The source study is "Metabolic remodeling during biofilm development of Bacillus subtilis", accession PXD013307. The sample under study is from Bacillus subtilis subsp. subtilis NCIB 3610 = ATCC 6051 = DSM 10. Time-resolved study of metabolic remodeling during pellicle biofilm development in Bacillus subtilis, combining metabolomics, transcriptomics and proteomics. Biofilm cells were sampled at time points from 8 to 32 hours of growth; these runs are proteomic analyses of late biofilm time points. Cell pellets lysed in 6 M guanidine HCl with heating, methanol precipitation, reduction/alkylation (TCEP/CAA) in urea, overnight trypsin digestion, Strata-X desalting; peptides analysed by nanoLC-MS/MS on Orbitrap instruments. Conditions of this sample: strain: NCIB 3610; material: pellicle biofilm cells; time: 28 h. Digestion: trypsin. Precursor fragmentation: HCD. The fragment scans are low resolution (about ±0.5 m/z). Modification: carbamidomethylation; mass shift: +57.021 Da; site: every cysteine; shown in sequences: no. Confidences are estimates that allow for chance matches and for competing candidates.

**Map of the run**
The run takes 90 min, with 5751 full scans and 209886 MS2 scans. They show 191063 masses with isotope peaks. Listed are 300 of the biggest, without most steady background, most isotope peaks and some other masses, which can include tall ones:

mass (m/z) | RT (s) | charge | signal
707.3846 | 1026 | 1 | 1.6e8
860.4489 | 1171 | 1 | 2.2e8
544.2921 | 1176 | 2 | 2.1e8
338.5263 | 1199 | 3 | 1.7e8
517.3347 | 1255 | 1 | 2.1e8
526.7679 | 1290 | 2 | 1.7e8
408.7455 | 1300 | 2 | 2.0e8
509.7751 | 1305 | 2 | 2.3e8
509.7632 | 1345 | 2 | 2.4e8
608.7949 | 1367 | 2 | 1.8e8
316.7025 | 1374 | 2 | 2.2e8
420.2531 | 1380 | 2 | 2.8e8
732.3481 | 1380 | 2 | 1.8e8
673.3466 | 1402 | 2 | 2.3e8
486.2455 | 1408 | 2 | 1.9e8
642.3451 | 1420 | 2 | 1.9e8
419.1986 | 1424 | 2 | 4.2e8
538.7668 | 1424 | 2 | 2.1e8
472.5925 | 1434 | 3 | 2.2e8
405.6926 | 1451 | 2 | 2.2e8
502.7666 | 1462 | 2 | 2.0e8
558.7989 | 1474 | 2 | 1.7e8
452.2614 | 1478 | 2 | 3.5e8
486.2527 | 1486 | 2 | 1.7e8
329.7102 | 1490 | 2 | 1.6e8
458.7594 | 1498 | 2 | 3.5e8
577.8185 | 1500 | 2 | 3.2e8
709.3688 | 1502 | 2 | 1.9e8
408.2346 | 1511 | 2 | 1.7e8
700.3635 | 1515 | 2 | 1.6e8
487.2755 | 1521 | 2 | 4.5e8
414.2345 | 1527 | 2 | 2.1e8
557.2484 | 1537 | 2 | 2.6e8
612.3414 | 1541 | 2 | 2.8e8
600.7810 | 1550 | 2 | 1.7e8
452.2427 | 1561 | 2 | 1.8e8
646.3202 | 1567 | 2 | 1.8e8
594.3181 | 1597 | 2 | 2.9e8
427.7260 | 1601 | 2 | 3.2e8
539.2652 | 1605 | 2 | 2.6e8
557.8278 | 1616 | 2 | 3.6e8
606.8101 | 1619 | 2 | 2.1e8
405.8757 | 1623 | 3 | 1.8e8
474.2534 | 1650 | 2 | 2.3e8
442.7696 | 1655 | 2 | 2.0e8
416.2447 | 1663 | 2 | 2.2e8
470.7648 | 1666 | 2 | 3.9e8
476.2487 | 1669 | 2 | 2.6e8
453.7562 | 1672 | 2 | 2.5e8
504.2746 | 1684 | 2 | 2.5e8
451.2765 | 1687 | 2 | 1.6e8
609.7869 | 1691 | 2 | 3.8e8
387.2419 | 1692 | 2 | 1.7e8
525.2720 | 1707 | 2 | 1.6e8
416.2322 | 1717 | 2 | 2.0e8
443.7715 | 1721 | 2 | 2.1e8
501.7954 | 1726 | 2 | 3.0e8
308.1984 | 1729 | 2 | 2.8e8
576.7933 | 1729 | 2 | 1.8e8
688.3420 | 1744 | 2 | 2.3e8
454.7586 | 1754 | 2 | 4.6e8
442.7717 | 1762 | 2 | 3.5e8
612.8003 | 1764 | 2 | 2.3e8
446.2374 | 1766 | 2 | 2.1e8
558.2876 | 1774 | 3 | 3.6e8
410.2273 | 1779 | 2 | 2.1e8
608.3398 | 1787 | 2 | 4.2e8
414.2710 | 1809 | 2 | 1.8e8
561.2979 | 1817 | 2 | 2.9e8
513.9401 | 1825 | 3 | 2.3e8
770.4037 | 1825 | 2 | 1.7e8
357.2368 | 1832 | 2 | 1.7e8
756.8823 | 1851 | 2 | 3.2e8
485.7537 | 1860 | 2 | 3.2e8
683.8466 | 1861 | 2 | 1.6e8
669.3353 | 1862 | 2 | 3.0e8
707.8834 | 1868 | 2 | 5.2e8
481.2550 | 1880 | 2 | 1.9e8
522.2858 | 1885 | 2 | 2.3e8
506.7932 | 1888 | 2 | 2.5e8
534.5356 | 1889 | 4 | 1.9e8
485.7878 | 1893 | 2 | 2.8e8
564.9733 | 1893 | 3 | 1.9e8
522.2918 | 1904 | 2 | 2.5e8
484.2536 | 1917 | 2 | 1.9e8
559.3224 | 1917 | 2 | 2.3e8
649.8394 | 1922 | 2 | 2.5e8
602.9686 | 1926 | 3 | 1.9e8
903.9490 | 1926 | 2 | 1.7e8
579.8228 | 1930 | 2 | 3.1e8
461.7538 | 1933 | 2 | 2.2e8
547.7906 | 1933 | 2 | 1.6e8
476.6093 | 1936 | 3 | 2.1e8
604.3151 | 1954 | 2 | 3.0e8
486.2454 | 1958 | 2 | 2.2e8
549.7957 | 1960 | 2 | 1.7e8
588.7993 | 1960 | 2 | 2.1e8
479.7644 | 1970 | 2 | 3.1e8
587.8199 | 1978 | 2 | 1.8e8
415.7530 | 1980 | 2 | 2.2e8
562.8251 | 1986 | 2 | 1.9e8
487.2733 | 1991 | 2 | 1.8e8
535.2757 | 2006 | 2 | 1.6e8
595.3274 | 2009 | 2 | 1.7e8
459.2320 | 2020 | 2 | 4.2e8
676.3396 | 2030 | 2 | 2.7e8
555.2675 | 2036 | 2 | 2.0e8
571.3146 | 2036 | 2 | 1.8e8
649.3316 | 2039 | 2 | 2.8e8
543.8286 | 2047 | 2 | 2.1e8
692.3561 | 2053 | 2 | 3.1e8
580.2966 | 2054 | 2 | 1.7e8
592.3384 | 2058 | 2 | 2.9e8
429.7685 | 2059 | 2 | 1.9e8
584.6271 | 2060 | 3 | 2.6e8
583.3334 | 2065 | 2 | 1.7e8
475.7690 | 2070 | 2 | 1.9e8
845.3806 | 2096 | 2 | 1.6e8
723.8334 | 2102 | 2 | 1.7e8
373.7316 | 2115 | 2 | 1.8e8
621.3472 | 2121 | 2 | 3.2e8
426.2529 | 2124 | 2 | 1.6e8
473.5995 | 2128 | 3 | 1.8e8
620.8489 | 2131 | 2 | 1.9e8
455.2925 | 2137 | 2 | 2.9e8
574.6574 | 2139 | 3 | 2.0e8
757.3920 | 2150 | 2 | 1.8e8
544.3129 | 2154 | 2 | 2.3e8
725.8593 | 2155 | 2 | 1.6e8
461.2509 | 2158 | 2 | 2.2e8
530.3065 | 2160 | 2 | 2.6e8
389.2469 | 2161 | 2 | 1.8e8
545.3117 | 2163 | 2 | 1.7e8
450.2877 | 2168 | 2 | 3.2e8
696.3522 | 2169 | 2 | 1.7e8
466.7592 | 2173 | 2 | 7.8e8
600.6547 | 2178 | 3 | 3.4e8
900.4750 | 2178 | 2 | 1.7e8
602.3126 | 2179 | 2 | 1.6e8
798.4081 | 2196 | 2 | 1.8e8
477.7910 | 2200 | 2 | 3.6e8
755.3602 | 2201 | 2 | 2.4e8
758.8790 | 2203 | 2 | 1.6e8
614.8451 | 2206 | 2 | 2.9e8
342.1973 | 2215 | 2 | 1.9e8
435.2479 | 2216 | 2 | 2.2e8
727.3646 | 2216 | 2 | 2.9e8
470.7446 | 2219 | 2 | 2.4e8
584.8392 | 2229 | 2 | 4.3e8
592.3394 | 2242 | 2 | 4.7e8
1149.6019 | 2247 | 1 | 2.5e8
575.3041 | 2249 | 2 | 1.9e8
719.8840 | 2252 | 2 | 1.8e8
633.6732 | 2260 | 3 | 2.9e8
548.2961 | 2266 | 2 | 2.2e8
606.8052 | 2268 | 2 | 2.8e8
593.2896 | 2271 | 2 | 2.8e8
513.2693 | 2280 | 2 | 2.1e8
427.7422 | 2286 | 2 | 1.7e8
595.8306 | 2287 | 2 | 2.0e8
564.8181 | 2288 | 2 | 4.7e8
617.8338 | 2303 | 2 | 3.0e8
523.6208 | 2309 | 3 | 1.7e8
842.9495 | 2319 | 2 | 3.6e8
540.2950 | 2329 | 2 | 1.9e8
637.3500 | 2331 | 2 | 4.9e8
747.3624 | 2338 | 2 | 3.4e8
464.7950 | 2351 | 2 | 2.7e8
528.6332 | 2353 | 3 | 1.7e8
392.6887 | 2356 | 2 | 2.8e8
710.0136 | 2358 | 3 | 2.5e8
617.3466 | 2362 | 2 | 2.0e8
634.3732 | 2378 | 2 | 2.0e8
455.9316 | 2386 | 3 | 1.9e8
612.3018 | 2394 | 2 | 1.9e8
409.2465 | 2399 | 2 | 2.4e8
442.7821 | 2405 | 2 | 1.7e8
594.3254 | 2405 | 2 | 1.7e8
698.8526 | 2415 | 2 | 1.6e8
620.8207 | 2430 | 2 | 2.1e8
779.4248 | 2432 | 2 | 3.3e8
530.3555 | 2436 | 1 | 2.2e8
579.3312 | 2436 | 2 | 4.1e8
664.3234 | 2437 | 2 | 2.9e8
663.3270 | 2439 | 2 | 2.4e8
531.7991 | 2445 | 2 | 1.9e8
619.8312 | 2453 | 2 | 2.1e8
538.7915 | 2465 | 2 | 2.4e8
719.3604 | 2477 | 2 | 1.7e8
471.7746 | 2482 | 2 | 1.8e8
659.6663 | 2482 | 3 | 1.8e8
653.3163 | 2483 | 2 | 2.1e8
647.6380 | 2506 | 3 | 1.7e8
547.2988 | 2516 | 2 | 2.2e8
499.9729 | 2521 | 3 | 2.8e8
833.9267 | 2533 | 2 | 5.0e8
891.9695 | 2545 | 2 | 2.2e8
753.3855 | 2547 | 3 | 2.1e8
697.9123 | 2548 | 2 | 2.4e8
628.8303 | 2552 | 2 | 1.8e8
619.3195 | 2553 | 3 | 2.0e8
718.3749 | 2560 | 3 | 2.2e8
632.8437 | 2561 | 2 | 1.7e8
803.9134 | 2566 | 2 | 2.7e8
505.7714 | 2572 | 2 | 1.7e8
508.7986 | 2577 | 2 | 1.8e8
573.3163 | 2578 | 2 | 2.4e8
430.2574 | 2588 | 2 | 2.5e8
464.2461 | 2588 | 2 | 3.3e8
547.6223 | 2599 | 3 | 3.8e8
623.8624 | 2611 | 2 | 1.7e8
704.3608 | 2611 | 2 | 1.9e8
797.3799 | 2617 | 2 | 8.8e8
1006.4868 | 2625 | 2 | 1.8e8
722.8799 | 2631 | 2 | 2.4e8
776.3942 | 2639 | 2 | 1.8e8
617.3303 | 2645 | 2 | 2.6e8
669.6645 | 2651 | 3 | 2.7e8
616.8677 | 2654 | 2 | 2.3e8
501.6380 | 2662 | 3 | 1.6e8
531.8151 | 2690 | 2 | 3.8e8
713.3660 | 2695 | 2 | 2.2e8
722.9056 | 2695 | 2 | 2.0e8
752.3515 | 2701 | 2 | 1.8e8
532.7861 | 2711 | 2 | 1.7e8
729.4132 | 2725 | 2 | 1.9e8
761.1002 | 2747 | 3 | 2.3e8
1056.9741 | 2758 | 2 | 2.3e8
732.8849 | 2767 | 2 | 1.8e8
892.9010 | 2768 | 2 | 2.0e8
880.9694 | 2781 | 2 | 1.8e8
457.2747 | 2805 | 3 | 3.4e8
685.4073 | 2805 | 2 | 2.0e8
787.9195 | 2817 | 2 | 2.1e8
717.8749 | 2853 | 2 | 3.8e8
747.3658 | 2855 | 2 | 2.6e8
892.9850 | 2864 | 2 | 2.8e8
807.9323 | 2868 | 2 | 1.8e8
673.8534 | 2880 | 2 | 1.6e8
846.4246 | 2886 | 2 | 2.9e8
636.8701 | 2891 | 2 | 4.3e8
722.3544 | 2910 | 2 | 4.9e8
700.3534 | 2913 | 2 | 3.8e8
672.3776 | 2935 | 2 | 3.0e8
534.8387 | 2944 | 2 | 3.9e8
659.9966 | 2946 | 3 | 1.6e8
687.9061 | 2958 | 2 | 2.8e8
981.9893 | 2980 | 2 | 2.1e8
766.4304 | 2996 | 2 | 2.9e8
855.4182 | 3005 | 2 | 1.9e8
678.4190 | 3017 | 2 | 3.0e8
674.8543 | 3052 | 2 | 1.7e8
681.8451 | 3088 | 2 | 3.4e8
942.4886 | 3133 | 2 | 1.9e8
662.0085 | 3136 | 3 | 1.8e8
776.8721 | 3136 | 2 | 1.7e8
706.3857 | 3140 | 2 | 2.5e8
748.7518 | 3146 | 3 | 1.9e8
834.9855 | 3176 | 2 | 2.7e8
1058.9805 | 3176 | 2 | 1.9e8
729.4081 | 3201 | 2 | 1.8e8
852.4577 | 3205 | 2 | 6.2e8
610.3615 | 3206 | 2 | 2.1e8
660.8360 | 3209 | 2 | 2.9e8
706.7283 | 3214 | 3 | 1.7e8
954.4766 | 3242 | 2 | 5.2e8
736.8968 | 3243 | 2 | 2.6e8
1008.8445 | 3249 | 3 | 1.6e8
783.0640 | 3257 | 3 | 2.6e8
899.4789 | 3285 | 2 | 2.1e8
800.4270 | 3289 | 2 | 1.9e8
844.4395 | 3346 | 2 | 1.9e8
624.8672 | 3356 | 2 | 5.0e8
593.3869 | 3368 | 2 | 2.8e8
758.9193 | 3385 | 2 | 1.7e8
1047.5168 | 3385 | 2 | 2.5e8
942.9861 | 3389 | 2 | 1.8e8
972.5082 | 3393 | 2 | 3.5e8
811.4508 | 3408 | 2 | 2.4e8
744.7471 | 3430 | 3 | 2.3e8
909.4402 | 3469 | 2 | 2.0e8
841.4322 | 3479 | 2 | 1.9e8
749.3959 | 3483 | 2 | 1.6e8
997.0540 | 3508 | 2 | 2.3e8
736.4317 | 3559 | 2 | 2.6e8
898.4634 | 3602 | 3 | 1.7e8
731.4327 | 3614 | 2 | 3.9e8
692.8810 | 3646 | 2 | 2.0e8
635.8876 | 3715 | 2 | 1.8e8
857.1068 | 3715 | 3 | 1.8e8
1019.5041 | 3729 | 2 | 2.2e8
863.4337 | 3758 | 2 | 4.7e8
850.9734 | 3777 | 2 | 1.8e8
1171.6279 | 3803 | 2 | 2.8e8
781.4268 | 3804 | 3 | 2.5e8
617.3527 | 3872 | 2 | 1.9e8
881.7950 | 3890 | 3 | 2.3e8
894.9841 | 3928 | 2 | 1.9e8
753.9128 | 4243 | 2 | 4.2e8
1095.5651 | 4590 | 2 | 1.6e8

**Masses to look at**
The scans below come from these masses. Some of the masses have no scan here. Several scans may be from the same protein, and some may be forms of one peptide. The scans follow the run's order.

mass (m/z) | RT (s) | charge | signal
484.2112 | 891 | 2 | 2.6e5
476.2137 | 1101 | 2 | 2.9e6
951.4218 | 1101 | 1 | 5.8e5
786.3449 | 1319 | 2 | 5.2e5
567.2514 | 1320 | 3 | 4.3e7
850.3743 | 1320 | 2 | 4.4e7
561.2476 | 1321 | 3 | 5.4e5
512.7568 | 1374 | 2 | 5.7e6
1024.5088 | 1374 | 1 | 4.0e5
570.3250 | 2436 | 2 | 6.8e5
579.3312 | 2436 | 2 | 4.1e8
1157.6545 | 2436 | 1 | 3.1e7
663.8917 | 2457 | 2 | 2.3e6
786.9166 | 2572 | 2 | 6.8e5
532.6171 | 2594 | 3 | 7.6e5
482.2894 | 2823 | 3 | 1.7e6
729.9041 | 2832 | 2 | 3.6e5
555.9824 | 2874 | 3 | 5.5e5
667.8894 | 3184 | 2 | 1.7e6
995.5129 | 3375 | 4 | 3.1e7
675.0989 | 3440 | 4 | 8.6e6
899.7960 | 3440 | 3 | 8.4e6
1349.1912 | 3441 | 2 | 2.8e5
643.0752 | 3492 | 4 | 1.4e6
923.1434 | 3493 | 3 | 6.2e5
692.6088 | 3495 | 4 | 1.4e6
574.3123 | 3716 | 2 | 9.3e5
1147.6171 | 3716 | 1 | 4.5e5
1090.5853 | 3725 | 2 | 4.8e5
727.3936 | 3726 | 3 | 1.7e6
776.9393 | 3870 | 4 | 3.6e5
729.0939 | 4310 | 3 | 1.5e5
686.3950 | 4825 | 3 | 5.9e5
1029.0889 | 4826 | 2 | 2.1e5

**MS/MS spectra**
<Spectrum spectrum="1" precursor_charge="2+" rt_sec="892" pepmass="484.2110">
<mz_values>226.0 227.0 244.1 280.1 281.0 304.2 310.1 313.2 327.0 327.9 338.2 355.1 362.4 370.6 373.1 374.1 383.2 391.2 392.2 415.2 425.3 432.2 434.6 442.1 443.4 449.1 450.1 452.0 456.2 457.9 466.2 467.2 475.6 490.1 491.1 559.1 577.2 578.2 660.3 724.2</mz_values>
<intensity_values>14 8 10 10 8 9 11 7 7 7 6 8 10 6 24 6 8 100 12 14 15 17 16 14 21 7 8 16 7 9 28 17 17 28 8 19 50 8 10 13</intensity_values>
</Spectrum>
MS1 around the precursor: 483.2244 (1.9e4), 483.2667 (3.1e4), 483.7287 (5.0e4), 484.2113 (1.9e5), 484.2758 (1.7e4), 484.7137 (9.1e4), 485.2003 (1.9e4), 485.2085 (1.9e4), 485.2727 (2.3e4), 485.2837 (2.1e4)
Annotated peaks: y2 304.2; y4 490.1; y6 724.2; b2 244.1; b2-H2O 226.0; b3-H2O or y3-H2O 373.1; y3 or b3 391.2; b5-H2O or y5-H2O 559.1; y5 or b5 577.2; y4 isotope 491.1
Putative IDs:
1. ENM[+15.9949]SVSER	0.99
Source protein: Probable ABC transporter permease protein YqgH (yqgH, P46339)

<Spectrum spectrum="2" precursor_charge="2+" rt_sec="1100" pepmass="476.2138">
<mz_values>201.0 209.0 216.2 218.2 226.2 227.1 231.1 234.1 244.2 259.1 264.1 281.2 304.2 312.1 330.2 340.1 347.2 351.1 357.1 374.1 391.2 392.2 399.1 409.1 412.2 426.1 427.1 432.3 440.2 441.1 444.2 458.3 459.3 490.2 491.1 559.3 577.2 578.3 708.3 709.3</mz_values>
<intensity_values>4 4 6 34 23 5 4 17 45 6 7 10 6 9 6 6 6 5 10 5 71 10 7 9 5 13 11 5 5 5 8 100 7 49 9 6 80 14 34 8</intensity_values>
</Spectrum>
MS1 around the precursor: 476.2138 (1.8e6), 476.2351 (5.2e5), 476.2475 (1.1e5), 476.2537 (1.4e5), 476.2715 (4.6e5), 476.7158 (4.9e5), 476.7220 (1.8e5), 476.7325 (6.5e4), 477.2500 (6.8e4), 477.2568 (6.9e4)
Against scan 1, this peptide measures about 15.99 Da lighter. The peaks in common include scan 1's b2, y2 and y4. Moved by the same mass: scan 1's y6 to 708.3.
Annotated peaks: y2 304.2; y3 391.2; y4 490.2; y5 577.2; y6 708.3; b2 244.2; y3-NH3 374.1; y5-H2O 559.3; b2-H2O 226.2; b3-H2O 357.1; b4-H2O 444.2; a2 216.2; a3 347.2; y3 isotope 392.2; y4 isotope 491.1; y5 isotope 578.3; y6 isotope 709.3
Putative IDs:
1. ENMSVSER	0.99
Source protein: Probable ABC transporter permease protein YqgH (yqgH, P46339)

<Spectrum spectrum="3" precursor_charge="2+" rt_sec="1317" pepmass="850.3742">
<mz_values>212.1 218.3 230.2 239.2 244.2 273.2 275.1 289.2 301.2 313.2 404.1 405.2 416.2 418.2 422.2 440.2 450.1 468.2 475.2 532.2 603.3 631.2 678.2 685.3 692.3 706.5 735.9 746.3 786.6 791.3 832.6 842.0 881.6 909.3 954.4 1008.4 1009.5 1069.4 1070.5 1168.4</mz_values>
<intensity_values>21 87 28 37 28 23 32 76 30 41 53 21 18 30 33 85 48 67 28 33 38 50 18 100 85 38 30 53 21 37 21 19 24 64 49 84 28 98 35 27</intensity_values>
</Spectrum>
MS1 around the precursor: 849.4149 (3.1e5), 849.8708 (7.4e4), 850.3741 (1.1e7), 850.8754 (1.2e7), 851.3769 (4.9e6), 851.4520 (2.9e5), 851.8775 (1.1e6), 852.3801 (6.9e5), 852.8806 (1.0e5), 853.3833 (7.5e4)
Annotated peaks: y2 218.3; y3 289.2; y4 418.2; y5 532.2; y6 692.3; y7 791.3; y8 954.4; y9 1069.4; y11++ 685.3; y12++ 735.9; y13++ 786.6; b3 230.2; b5 468.2; b6 631.2; b7 746.3; b8 909.3; b9 1008.4; b10 1168.4; b12++ 706.5; b3-H2O 212.1; b4-H2O 313.2; b5-H2O 450.1; a5 440.2; a6 603.3; b9 isotope 1009.5; y9 isotope 1070.5
Putative IDs:
1. GATTHYDYVCNEAAK	0.99
Source protein: 6,7-dimethyl-8-ribityllumazine synthase (ribH, P11998)

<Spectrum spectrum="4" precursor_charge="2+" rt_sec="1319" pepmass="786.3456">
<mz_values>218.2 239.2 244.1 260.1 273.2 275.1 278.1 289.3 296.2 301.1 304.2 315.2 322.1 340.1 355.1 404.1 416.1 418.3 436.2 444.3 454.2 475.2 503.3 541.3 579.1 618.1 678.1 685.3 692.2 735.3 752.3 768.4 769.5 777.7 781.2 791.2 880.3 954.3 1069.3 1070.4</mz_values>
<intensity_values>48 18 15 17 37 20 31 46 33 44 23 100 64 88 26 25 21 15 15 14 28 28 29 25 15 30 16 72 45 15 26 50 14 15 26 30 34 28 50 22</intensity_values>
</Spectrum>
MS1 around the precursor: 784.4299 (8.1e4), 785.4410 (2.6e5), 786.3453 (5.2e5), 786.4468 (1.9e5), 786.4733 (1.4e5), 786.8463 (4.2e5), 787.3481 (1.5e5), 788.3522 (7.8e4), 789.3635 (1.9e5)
Relative to scan 3, the neutral mass is about 128.06 Da lighter. The two peak together, so the shorter may have broken off the longer in the ion source. Recurring here: that scan's y2, y3, y4, y6, y7, y8, y9 and y11++. Shifted by that mass: that scan's b5 to 340.1 (b3 here), b6 to 503.3 (b4 here), b7 to 618.1 (b5 here), b8 to 781.2 (b6 here), b9 to 880.3 (b7 here).
Annotated peaks: y2 218.2; y3 289.3; y4 418.3; y6 692.2; y7 791.2; y8 954.3; y9 1069.3; y11++ 685.3; b3 340.1; b4 503.3; b5 618.1; b6 781.2; b7 880.3; b3-H2O 322.1; a4 475.2; y9 isotope 1070.4
Putative IDs:
1. TTHYDYVCNEAAK	0.99
Source protein: 6,7-dimethyl-8-ribityllumazine synthase (ribH, P11998)

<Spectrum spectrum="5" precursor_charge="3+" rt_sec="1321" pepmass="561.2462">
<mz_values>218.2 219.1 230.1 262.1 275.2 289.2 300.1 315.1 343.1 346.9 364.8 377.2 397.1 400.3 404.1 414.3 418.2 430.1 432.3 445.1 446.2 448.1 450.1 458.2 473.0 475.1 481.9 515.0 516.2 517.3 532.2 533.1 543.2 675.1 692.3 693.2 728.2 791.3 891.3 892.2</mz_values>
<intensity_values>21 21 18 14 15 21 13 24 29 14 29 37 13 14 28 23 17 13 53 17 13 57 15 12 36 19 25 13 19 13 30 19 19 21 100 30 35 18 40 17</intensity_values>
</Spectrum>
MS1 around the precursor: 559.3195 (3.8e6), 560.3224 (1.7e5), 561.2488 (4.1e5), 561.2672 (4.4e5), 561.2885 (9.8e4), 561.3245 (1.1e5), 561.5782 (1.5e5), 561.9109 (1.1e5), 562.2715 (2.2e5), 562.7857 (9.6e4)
Annotated peaks: y2 218.2; y3 289.2; y4 418.2; y5 532.2; y6 692.3; y7 791.3; b3 230.1; b5 450.1; b7 728.2; b7++ 364.8; b8 891.3; y6 isotope 693.2; b8 isotope 892.2
Putative IDs:
1. GATT[-18.0106]HYDYVCNEAAK	0.40
2. GAT[-18.0106]THYDYVCNEAAK	0.35
3. GATTHYD[-18.0106]YVCNEAAK	0.10
Source protein: 6,7-dimethyl-8-ribityllumazine synthase (ribH, P11998)

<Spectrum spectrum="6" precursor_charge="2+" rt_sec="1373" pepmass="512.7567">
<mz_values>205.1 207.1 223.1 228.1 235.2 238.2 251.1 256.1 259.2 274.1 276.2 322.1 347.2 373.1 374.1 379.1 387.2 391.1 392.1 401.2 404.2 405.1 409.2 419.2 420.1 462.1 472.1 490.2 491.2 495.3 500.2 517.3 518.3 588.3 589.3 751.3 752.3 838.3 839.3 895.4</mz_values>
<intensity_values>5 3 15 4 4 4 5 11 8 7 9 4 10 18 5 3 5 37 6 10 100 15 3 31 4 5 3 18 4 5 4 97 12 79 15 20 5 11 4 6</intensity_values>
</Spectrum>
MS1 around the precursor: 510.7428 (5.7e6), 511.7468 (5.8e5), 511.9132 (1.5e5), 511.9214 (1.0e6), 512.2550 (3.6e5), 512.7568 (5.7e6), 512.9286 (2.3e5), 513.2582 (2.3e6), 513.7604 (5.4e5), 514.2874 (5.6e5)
Annotated peaks: y2 276.2; y3 347.2; y4 404.2; y5 517.3; y6 588.3; y7 751.3; y8 838.3; y9 895.4; b3 274.1; y4-NH3 387.2; y5-NH3 500.2; b3-H2O 256.1; b4-H2O 419.2; b5-H2O 490.2; a4 409.2; y5++ or y2-NH3 259.2; y4 isotope 405.1; y5 isotope 518.3; y6 isotope 589.3; y7 isotope 752.3; y8 isotope 839.3
Putative IDs:
1. EGSYALGATR	0.99
Source protein: Probable ABC transporter permease protein YqgH (yqgH, P46339)

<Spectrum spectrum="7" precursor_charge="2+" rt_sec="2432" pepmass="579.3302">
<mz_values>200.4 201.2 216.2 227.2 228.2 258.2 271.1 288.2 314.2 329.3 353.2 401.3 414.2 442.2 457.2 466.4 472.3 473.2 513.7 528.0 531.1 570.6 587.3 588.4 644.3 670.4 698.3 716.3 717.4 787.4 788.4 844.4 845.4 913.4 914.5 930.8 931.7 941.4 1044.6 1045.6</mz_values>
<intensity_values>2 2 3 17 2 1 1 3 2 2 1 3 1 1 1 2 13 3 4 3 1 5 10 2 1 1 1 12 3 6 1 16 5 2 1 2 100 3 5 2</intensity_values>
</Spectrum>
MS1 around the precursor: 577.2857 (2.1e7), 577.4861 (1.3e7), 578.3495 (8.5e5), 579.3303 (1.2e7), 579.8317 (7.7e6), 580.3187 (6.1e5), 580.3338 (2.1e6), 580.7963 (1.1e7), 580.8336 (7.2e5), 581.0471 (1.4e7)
Annotated peaks: y2 288.2; y3 401.3; y4 472.3; y5 587.3; y6 716.3; y7 787.4; y8 844.4; y9 931.7; y9++ 466.4; y10 1044.6; b2 227.2; b3 314.2; y9-H2O 913.4; y10-H2O++ 513.7; b4-H2O 353.2; y4 isotope 473.2; y5 isotope 588.4; y6 isotope 717.4; y7 isotope 788.4; y8 isotope 845.4; y10 isotope 1045.6
Putative IDs:
1. LLSGAEDALLR	0.99
Source protein: 6,7-dimethyl-8-ribityllumazine synthase (ribH, P11998)

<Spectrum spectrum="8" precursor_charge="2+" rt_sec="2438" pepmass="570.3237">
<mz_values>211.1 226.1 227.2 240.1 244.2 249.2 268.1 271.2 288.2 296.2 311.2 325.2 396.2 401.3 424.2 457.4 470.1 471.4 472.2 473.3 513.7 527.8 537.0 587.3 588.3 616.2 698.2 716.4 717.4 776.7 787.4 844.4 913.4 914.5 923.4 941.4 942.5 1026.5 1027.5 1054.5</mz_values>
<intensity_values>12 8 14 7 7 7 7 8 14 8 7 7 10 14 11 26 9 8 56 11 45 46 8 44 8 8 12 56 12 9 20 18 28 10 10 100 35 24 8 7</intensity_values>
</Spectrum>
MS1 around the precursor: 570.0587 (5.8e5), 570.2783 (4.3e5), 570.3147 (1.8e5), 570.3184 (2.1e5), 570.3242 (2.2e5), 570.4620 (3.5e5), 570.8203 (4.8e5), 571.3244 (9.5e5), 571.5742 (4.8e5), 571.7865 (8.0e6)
Relative to scan 7, this peptide measures about 18.01 Da lighter. Recurring here: that scan's b2, y2, y3, y4, y5, y6, y7 and y8. Shifted by that mass, divided by the ion's charge: scan 7's b3 to 296.2, y9 to 913.4, y9++ to 457.4, y10 to 1026.5.
Annotated peaks: y2 288.2; y3 401.3; y4 472.2; y5 587.3; y6 716.4; y7 787.4; y8 844.4; y9 913.4; y9++ 457.4; y10 1026.5; y10++ 513.7; b2 227.2; b3 296.2; b5 424.2; y2-NH3 271.2; a3 268.1; a4 325.2; a5 396.2; y4 isotope 473.3; y5 isotope 588.3; y6 isotope 717.4; y9 isotope 914.5; y10 isotope 1027.5
Putative IDs:
1. LLS[-18.0106]GAEDALLR	0.90
Source protein: 6,7-dimethyl-8-ribityllumazine synthase (ribH, P11998)

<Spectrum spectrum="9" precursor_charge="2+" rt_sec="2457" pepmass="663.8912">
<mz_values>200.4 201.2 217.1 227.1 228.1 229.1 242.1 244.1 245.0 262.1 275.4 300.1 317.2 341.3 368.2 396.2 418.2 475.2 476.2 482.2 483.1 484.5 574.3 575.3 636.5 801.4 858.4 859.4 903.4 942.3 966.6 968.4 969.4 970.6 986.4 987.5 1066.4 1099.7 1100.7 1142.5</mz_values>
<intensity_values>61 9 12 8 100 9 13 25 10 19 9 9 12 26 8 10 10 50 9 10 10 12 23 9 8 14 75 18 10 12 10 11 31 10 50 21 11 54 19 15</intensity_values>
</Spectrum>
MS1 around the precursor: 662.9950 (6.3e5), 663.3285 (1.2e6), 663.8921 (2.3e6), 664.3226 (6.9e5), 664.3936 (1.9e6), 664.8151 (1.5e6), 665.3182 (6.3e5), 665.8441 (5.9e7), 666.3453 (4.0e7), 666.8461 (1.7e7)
Annotated peaks: y3 317.2; y4 418.2; y5 475.2; y6 574.3; y8 801.4; y9 858.4; y10 986.4; y11 1099.7; b2 228.1; b3 341.3; y2-H2O 242.1; y3-NH3 300.1; y5 isotope 476.2; y6 isotope 575.3; y9 isotope 859.4; y10 isotope 987.5; y11 isotope 1100.7
Putative IDs:
1. NIIQGNLVGTGLK	0.99
Source protein: 6,7-dimethyl-8-ribityllumazine synthase (ribH, P11998)

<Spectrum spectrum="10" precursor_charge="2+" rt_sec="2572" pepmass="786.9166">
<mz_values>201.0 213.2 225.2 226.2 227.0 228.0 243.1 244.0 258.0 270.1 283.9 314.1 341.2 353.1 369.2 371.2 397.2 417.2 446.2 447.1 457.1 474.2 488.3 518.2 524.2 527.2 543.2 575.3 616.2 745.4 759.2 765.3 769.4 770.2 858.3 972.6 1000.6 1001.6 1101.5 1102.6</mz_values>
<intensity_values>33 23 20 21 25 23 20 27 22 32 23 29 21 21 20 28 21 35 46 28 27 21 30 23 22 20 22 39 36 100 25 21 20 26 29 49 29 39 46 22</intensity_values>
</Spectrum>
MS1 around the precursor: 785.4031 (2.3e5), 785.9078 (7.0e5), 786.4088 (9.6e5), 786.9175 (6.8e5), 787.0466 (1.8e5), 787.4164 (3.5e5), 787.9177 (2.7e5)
Annotated peaks: y3 417.2; y4 488.3; y5 616.2; y6 745.4; y7 858.3; y8 972.6; y9 1101.5; b3 270.1; b4 371.2; b4-H2O 353.1; y9 isotope 1102.6
Putative IDs:
1. GIVTTENIEQAIER	0.99
Source protein: 6,7-dimethyl-8-ribityllumazine synthase (ribH, P11998)

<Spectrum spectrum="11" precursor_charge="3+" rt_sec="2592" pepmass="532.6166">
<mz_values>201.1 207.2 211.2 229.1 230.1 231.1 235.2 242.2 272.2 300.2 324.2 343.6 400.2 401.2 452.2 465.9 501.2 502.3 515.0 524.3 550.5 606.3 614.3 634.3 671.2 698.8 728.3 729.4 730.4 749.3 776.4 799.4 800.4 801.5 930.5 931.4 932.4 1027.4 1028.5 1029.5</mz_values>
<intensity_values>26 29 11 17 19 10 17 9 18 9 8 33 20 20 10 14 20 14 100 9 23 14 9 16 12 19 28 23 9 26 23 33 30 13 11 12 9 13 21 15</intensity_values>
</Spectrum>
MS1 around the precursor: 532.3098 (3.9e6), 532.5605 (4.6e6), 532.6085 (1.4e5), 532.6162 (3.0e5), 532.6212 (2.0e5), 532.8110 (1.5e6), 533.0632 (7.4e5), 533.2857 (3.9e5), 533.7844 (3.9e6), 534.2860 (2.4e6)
Annotated peaks: nothing assigned
Putative IDs: unassigned

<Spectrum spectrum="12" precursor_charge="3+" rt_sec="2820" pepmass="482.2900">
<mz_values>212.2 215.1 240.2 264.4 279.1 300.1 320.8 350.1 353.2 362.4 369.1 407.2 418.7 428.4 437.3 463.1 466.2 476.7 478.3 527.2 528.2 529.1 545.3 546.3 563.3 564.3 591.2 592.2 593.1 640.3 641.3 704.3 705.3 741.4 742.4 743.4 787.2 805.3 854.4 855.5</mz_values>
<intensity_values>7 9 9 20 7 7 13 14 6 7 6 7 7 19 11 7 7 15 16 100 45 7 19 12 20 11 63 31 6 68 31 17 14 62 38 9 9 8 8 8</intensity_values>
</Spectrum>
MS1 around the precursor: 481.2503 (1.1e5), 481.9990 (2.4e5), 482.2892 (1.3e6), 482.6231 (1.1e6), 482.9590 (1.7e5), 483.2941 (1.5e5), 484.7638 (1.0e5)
Annotated peaks: y5 527.2; y5++ 264.4; y6 640.3; y6++ 320.8; y7 741.4; y8 854.4; b3 407.2; b4 478.3; b5 591.2; b6 704.3; b7 805.3; y3-H2O 369.1; y8-H2O++ 418.7; a5 563.3; y5 isotope 528.2; b5 isotope 592.2; y6 isotope 641.3; y7 isotope 742.4
Putative IDs:
1. KYDAIITLGT[-18.0106]VIR	0.75
Source protein: 6,7-dimethyl-8-ribityllumazine synthase (ribH, P11998), if the peptide is right

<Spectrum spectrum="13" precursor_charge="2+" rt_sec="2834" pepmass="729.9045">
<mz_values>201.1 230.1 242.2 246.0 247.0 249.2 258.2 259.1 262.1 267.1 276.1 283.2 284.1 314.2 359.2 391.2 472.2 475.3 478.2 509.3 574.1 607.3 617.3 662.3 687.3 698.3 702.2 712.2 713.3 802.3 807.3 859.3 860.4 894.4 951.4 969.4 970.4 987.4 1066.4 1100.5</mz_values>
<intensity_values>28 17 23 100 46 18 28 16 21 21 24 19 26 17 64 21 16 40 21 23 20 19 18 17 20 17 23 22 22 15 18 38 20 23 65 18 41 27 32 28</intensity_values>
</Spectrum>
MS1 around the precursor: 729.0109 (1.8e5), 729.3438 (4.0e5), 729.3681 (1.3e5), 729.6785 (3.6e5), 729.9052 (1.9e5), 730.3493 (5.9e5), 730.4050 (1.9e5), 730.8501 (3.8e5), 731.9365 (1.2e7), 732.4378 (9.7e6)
Annotated peaks: y5 475.3; y6 574.1; y7 687.3; y8 802.3; y9 859.3; y10 987.4; y11 1100.5; y12++ 607.3; b2 246.0; b3 359.2; b4 472.2; y2-H2O 242.2; y10-H2O 969.4; y10-NH3 970.4; y9 isotope 860.4
Putative IDs:
1. MNIIQGN[+0.9840]LVGTGLK	0.98
Source protein: 6,7-dimethyl-8-ribityllumazine synthase (ribH, P11998)

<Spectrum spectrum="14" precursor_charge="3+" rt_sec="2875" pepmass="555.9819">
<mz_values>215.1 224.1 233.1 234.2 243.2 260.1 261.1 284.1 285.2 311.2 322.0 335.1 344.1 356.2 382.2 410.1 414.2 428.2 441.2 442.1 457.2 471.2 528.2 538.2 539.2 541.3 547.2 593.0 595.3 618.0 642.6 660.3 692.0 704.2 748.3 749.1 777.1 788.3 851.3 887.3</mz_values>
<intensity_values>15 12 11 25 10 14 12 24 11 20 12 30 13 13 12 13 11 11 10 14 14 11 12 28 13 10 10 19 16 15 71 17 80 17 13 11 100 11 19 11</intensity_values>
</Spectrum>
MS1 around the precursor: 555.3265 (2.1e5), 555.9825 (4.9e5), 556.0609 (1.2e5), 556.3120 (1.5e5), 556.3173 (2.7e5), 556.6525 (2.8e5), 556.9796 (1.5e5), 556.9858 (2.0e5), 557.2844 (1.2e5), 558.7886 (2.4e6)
Annotated peaks: y2 234.2; y3 335.1; y5 595.3; y10++ 593.0; y11++ 642.6; y12++ 692.0; y13++ 748.3; y14++ 777.1; b3 284.1
Putative IDs:
1. IGIVVGRFNDFITSK	0.99
Source protein: 6,7-dimethyl-8-ribityllumazine synthase (ribH, P11998)

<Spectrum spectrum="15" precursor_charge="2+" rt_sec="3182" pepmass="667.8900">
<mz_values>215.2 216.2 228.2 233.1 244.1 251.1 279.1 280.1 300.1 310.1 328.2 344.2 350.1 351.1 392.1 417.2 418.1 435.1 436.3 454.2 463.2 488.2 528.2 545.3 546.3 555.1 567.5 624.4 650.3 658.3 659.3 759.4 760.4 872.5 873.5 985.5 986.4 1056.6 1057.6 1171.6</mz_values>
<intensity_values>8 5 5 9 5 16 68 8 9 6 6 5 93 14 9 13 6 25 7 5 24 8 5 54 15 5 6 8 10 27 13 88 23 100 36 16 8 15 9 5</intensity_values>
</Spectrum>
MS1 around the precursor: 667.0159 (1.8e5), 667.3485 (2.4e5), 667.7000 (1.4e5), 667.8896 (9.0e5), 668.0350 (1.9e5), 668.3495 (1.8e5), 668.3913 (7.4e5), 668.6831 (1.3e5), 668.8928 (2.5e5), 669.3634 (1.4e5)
Annotated peaks: y4 488.2; y5 545.3; y6 658.3; y7 759.4; y8 872.5; y9 985.5; y10 1056.6; y11 1171.6; b2 279.1; b3 350.1; b4 463.2; y5-NH3 528.2; a2 251.1; a4 435.1; b3 isotope 351.1; y5 isotope 546.3; y7 isotope 760.4; y8 isotope 873.5; y9 isotope 986.4; y10 isotope 1057.6
Putative IDs:
1. YDAIITLGTVIR	0.99
Source protein: 6,7-dimethyl-8-ribityllumazine synthase (ribH, P11998)

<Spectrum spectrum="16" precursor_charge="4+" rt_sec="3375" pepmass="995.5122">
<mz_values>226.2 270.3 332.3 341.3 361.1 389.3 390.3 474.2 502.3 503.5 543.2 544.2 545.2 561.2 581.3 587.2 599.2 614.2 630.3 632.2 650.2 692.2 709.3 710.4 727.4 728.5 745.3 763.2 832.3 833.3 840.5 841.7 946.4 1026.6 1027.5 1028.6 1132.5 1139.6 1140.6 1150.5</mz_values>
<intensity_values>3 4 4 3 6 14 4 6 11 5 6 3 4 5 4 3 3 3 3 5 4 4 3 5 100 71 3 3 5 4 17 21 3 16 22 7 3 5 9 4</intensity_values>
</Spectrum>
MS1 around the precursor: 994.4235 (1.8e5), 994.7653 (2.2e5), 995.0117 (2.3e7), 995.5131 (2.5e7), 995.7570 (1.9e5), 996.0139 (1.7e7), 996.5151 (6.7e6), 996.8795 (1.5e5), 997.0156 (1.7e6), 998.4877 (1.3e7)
Annotated peaks: nothing assigned
Putative IDs: unidentified

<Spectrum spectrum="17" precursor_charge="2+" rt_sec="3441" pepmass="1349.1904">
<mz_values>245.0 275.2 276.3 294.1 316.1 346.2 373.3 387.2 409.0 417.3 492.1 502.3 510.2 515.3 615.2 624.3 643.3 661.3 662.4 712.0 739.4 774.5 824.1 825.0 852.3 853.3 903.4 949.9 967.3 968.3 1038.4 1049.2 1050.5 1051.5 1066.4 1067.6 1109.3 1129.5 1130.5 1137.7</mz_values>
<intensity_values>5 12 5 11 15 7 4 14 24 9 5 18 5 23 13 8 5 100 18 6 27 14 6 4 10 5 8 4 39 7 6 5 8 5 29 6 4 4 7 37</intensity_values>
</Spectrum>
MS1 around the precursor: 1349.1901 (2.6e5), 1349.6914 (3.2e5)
Annotated peaks: y2 275.2; y3 346.2; y4 417.3; y6 661.3; y7 774.5; y8 903.4; y9 1050.5; b3 294.1; b4 409.0; b5 510.2; b6 624.3; b7 739.4; b8 852.3; b9 967.3; b10 1066.4; y6-H2O 643.3; b5-H2O 492.1; a10 1038.4; a11 1109.3; y6 isotope 662.4; b8 isotope 853.3; b9 isotope 968.3; y9 isotope 1051.5; b10 isotope 1067.6
Putative IDs:
1. HGVDTNDIDVAWVPGAFEIPFAAKK	0.90
2. HGVESNDIDVAWVPGAFEIPFAAKK	0.05
Source protein: 6,7-dimethyl-8-ribityllumazine synthase (ribH, P11998)

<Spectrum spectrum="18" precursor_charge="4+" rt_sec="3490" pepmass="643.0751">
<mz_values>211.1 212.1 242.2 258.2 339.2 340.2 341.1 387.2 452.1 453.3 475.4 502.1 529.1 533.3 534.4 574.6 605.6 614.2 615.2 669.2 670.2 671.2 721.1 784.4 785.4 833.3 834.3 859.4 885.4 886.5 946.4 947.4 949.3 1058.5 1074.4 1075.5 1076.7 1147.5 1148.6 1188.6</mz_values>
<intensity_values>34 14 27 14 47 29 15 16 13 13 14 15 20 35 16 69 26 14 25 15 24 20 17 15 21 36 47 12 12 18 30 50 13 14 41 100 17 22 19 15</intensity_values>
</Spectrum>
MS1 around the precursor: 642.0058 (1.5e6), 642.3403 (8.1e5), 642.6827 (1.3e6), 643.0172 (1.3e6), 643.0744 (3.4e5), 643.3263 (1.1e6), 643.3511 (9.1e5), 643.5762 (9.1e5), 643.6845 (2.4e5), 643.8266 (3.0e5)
Annotated peaks: y5 533.3; y11 1147.5; y11++ 574.6; y16++ 859.4; y22++ 1188.6; b8-H2O 834.3; b9-H2O 949.3; b20-H2O++ 1058.5; y5 isotope 534.4; y11 isotope 1148.6
Putative IDs:
1. HGVDTNDIDVAWVPGAFEIPFAAK	0.20
2. HGVESNDIDVAWVPGAFEIPFAAK	0.10
Source protein: 6,7-dimethyl-8-ribityllumazine synthase (ribH, P11998), if the peptide is right

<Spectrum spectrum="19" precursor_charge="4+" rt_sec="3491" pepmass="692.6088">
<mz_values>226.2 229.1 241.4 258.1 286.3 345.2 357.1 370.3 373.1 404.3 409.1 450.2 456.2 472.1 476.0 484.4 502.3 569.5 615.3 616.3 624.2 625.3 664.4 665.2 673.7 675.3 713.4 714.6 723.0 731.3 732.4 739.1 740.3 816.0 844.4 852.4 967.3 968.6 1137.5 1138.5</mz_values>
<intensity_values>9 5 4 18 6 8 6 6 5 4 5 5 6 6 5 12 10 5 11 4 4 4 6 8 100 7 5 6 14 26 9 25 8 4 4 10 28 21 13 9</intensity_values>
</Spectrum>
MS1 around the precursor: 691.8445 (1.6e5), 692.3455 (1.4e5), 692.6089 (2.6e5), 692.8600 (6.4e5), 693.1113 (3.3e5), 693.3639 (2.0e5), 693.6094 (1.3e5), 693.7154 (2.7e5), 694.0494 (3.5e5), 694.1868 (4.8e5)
Relative to scan 17, the neutral mass is about 70.04 Da heavier. Recurring here: scan 17's b4, b6, b7, b8 and b9. Shifted by that mass: scan 17's y2 to 345.2, y6 to 731.3, y7 to 844.4.
Annotated peaks: y2 345.2; y6 731.3; y7 844.4; y12++ 673.7; y13++ 723.0; b4 409.1; b6 624.2; b7 739.1; b7++ 370.3; b8 852.4; b9 967.3; b9++ 484.4; b11 1137.5; y6-H2O 713.4; y12-H2O++ 664.4; y6 isotope 732.4; b7 isotope 740.3; b11 isotope 1138.5
Putative IDs:
1. HGVDTNDIDVAWVPGAFEIPFAAK[+70.0419]K	0.85
Source protein: 6,7-dimethyl-8-ribityllumazine synthase (ribH, P11998)

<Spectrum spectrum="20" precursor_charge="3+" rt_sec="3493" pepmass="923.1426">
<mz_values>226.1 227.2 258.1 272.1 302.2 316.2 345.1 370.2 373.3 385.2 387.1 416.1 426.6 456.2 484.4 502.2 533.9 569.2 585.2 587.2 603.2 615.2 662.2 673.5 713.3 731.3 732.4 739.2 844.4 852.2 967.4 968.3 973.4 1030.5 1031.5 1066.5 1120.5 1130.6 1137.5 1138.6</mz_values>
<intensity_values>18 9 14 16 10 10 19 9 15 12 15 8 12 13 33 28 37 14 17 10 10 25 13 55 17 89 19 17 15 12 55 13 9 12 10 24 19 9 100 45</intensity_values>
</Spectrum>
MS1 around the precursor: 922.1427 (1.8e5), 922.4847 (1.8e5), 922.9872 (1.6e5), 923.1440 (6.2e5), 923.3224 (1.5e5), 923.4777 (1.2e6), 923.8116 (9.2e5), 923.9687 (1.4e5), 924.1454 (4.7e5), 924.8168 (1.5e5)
Same neutral mass as scan 19, in a different charge state and at about the same time. Shared peaks include that scan's b8, b9, b9++, b11, y2, y6, y7 and y12++.
Annotated peaks: y2 345.1; y3 416.1; y6 731.3; y7 844.4; y8 973.4; y9 1120.5; y12++ 673.5; b7 739.2; b7++ 370.2; b8 852.2; b8++ 426.6; b9 967.4; b9++ 484.4; b10 1066.5; b10++ 533.9; b11 1137.5; b11++ 569.2; b12++ 662.2; y6-H2O 713.3; y6 isotope 732.4; b9 isotope 968.3; b11 isotope 1138.6
Putative IDs:
1. HGVDTNDIDVAWVPGAFEIPFAAK[+70.0419]K	0.80
2. HGVDTNDIDVAWVPGAFEIPFAAKK[+70.0419]	0.05
Source protein: 6,7-dimethyl-8-ribityllumazine synthase (ribH, P11998)

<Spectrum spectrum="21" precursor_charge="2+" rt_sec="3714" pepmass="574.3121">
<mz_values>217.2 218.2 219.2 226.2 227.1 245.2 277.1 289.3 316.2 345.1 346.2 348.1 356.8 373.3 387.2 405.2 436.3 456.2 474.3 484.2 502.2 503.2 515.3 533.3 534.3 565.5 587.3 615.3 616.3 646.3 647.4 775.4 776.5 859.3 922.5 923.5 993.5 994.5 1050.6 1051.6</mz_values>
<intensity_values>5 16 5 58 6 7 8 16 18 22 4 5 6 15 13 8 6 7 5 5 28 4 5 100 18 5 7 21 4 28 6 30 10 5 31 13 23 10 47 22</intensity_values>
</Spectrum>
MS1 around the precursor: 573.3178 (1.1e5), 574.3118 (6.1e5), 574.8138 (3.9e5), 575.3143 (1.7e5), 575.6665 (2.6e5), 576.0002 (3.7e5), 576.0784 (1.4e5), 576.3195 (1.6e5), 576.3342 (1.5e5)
Annotated peaks: y2 218.2; y3 289.3; y4 436.3; y5 533.3; y6 646.3; y7 775.4; y8 922.5; y9 993.5; y10 1050.6; b3 226.2; b4 373.3; b5 502.2; b6 615.3; b8 859.3; y5-H2O 515.3; b5-H2O 484.2; a4 345.1; a5 474.3; a6 587.3; parent-H2O++ 565.5; b5 isotope 503.2; y5 isotope 534.3; b6 isotope 616.3; y6 isotope 647.4; y7 isotope 776.5; y8 isotope 923.5; y9 isotope 994.5; y10 isotope 1051.6
Putative IDs:
1. PGAFEIPFAAK	0.99
Source protein: 6,7-dimethyl-8-ribityllumazine synthase (ribH, P11998)

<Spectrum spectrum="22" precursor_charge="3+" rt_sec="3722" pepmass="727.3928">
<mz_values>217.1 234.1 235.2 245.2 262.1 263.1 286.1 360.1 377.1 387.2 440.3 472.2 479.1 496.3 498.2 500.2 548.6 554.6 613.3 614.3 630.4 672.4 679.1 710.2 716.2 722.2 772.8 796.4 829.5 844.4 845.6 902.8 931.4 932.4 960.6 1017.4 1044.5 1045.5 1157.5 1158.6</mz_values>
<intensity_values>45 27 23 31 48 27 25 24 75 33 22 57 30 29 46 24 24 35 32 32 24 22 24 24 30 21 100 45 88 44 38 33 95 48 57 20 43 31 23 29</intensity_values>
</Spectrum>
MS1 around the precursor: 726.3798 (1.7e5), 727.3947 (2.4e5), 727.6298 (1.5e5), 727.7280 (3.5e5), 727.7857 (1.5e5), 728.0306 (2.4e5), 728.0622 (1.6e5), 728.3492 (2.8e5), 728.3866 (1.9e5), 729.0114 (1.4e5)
Against scan 7, the neutral mass is about 1022.51 Da heavier. Recurring here: scan 7's y4, y6, y8, y9 and y10.
Annotated peaks: y4 472.2; y6 716.2; y8 844.4; y9 931.4; y10 1044.5; y11 1157.5; y13++ 722.2; y14++ 772.8; y16++ 902.8; y18++ 1017.4; b2 262.1; b3 377.1; b3-NH3 360.1; a2 234.1; a4 496.3; a6 710.2; y9 isotope 932.4; y10 isotope 1045.5
Putative IDs:
1. FNDFITSK[+70.0419]LLSGAEDALLR	0.70
Source protein: 6,7-dimethyl-8-ribityllumazine synthase (ribH, P11998), if the peptide is right

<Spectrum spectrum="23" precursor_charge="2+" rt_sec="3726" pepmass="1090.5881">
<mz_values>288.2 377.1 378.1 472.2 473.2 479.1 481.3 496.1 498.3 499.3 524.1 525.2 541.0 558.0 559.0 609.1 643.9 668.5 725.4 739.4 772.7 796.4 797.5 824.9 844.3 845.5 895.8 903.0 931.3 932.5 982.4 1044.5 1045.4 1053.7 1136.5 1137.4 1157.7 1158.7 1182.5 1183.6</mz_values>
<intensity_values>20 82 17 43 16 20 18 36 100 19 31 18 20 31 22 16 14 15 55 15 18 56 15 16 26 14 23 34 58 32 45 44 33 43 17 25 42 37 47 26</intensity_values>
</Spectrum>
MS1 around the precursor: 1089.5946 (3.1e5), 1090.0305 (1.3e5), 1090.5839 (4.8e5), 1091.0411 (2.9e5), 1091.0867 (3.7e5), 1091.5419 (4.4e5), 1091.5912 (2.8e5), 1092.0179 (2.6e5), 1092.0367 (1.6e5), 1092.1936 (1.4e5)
Compared with scan 7, the neutral mass is about 1022.52 Da heavier. Recurring here: scan 7's y2, y4, y8, y9 and y10.
Annotated peaks: y2 288.2; y4 472.2; y8 844.3; y9 931.3; y10 1044.5; y11 1157.7; y16++ 903.0; b3 377.1; b4 524.1; b9 1136.5; a4 496.1; a5 609.1; b3 isotope 378.1; y4 isotope 473.2; y8 isotope 845.5; y9 isotope 932.5; y10 isotope 1045.4; y11 isotope 1158.7
Putative IDs:
1. FNDFITSK[+70.0419]LLSGAEDALLR	0.60
Source protein: 6,7-dimethyl-8-ribityllumazine synthase (ribH, P11998), if the peptide is right

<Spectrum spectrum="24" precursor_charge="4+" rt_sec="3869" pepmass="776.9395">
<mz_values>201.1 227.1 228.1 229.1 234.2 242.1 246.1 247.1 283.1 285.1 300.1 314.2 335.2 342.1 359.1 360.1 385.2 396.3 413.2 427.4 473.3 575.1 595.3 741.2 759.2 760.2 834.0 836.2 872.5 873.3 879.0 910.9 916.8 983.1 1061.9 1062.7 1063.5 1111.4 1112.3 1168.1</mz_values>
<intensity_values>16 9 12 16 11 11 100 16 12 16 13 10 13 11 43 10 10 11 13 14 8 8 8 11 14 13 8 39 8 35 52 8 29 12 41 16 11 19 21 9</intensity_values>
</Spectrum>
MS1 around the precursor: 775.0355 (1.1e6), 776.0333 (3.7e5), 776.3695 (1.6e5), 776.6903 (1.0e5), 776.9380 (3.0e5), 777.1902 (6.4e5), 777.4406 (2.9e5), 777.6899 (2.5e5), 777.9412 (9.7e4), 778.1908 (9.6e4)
Compared with scan 14, this peptide measures about 1438.81 Da heavier. Shared peaks include scan 14's y2, y3 and y5.
Annotated peaks: y2 234.2; y3 335.2; y5 595.3; y18++ 983.1; y20++ 1061.9; y21++ 1111.4; y21+++ 741.2; y22++ 1168.1; y24+++ 836.2; b2 246.1; b3 359.1; b2-H2O 228.1; b2-NH3 229.1; b3-NH3 342.1; b3 isotope 360.1
Putative IDs:
1. MNIIQGNLVGTGLKIGIVVGRFNDFITSK	0.90
Source protein: 6,7-dimethyl-8-ribityllumazine synthase (ribH, P11998)

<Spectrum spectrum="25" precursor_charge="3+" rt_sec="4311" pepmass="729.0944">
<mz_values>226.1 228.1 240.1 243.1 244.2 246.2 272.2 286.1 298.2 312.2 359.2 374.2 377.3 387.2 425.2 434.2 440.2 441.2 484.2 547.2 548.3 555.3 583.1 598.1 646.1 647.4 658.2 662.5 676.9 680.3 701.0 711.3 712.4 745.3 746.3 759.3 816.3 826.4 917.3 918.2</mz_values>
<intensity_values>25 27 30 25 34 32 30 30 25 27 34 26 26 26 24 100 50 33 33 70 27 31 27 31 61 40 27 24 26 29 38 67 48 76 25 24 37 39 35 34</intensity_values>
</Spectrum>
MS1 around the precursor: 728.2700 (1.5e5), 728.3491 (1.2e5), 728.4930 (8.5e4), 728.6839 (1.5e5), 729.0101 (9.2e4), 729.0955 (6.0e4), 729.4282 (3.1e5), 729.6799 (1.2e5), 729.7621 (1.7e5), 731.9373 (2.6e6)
Annotated peaks: y2 246.2; y4 434.2; y5 547.2; y6 646.1; y7 745.3; y8 816.3; y9 917.3; y13++ 680.3; b2 228.1; b4 440.2; b8 826.4; y5 isotope 548.3; y7 isotope 746.3
Putative IDs:
1. KVLVPAAFPTLMTAVVLGMAR	0.99
Source protein: Probable ABC transporter permease protein YqgH (yqgH, P46339)

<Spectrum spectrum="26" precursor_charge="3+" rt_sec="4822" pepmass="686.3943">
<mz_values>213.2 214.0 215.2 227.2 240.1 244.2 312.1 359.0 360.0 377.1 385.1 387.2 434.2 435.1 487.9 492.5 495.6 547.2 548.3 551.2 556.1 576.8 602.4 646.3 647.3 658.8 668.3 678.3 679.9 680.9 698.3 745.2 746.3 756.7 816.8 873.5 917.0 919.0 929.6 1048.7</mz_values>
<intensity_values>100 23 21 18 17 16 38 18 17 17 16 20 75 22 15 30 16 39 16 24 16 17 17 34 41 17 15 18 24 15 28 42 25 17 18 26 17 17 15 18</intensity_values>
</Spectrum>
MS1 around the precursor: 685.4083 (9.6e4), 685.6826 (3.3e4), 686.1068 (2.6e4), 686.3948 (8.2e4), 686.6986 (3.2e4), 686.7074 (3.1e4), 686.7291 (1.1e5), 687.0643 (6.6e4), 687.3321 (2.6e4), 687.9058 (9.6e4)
Compared with scan 25, this peptide measures about 128.10 Da lighter. Shared peaks include that scan's y4, y5, y6 and y7. Shifted by that mass: scan 25's b4 to 312.1 (b3 here), b8 to 698.3 (b7 here).
Annotated peaks: y3 377.1; y4 434.2; y5 547.2; y6 646.3; y7 745.2; y17++ 873.5; b2 213.2; b3 312.1; b6 551.2; b7 698.3; y3-H2O 359.0; y4 isotope 435.1; y5 isotope 548.3; y7 isotope 746.3
Putative IDs:
1. VLVPAAFPTLMTAVVLGMAR	0.99
Source protein: Probable ABC transporter permease protein YqgH (yqgH, P46339)

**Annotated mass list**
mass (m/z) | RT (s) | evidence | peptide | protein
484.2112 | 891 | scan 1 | ENM[+15.9949]SVSER | yqgH
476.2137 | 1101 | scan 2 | ENMSVSER | yqgH
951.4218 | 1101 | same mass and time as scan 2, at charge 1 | ENMSVSER | yqgH
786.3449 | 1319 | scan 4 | TTHYDYVCNEAAK | ribH
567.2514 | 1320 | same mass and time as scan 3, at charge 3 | GATTHYDYVCNEAAK | ribH
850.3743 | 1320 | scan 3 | GATTHYDYVCNEAAK | ribH
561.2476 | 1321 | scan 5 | GATT[-18.0106]HYDYVCNEAAK (site uncertain) | ribH
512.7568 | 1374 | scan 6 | EGSYALGATR | yqgH
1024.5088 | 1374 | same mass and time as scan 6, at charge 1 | EGSYALGATR | yqgH
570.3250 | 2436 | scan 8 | LLS[-18.0106]GAEDALLR | ribH
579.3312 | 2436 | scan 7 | LLSGAEDALLR | ribH
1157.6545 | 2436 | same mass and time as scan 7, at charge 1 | LLSGAEDALLR | ribH
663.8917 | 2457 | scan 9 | NIIQGNLVGTGLK | ribH
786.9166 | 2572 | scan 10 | GIVTTENIEQAIER | ribH
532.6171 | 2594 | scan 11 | no label | -
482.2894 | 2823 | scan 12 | KYDAIITLGT[-18.0106]VIR (uncertain) | ribH, if the peptide is right
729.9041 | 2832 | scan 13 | MNIIQGN[+0.9840]LVGTGLK | ribH
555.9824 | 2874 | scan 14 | IGIVVGRFNDFITSK | ribH
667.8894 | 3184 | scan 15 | YDAIITLGTVIR | ribH
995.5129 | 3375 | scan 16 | no label | -
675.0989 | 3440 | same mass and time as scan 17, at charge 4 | HGVDTNDIDVAWVPGAFEIPFAAKK | ribH
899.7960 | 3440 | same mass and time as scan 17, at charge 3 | HGVDTNDIDVAWVPGAFEIPFAAKK | ribH
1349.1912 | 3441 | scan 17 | HGVDTNDIDVAWVPGAFEIPFAAKK | ribH
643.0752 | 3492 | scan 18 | HGVDTNDIDVAWVPGAFEIPFAAK (only a guess) | ribH, if the peptide is right
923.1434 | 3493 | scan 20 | HGVDTNDIDVAWVPGAFEIPFAAK[+70.0419]K (site uncertain) | ribH
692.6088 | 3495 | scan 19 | HGVDTNDIDVAWVPGAFEIPFAAK[+70.0419]K | ribH
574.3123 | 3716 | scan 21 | PGAFEIPFAAK | ribH
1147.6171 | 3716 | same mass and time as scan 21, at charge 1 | PGAFEIPFAAK | ribH
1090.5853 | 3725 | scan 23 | FNDFITSK[+70.0419]LLSGAEDALLR (uncertain) | ribH, if the peptide is right
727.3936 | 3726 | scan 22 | FNDFITSK[+70.0419]LLSGAEDALLR (uncertain) | ribH, if the peptide is right
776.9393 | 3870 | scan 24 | MNIIQGNLVGTGLKIGIVVGRFNDFITSK | ribH
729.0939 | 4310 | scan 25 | KVLVPAAFPTLMTAVVLGMAR | yqgH
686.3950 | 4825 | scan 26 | VLVPAAFPTLMTAVVLGMAR | yqgH
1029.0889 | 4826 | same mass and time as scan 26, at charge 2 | VLVPAAFPTLMTAVVLGMAR | yqgH

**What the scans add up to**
- Scans 1, 2, 6, 25 and 26: 4 peptides of Probable ABC transporter permease protein YqgH (yqgH, P46339). These scans cover residues 6-13, 197-206 and 212-232 of its 309 residues.
- Scans 3, 4, 5, 7, 8, 9, 10, 13, 14, 15, 17, 19, 20, 21 and 24: 11 peptides of 6,7-dimethyl-8-ribityllumazine synthase (ribH, P11998). These scans cover residues 1-65, 72-98 and 114-127 of its 154 residues. Scans 12, 18, 22 and 23 may belong here too.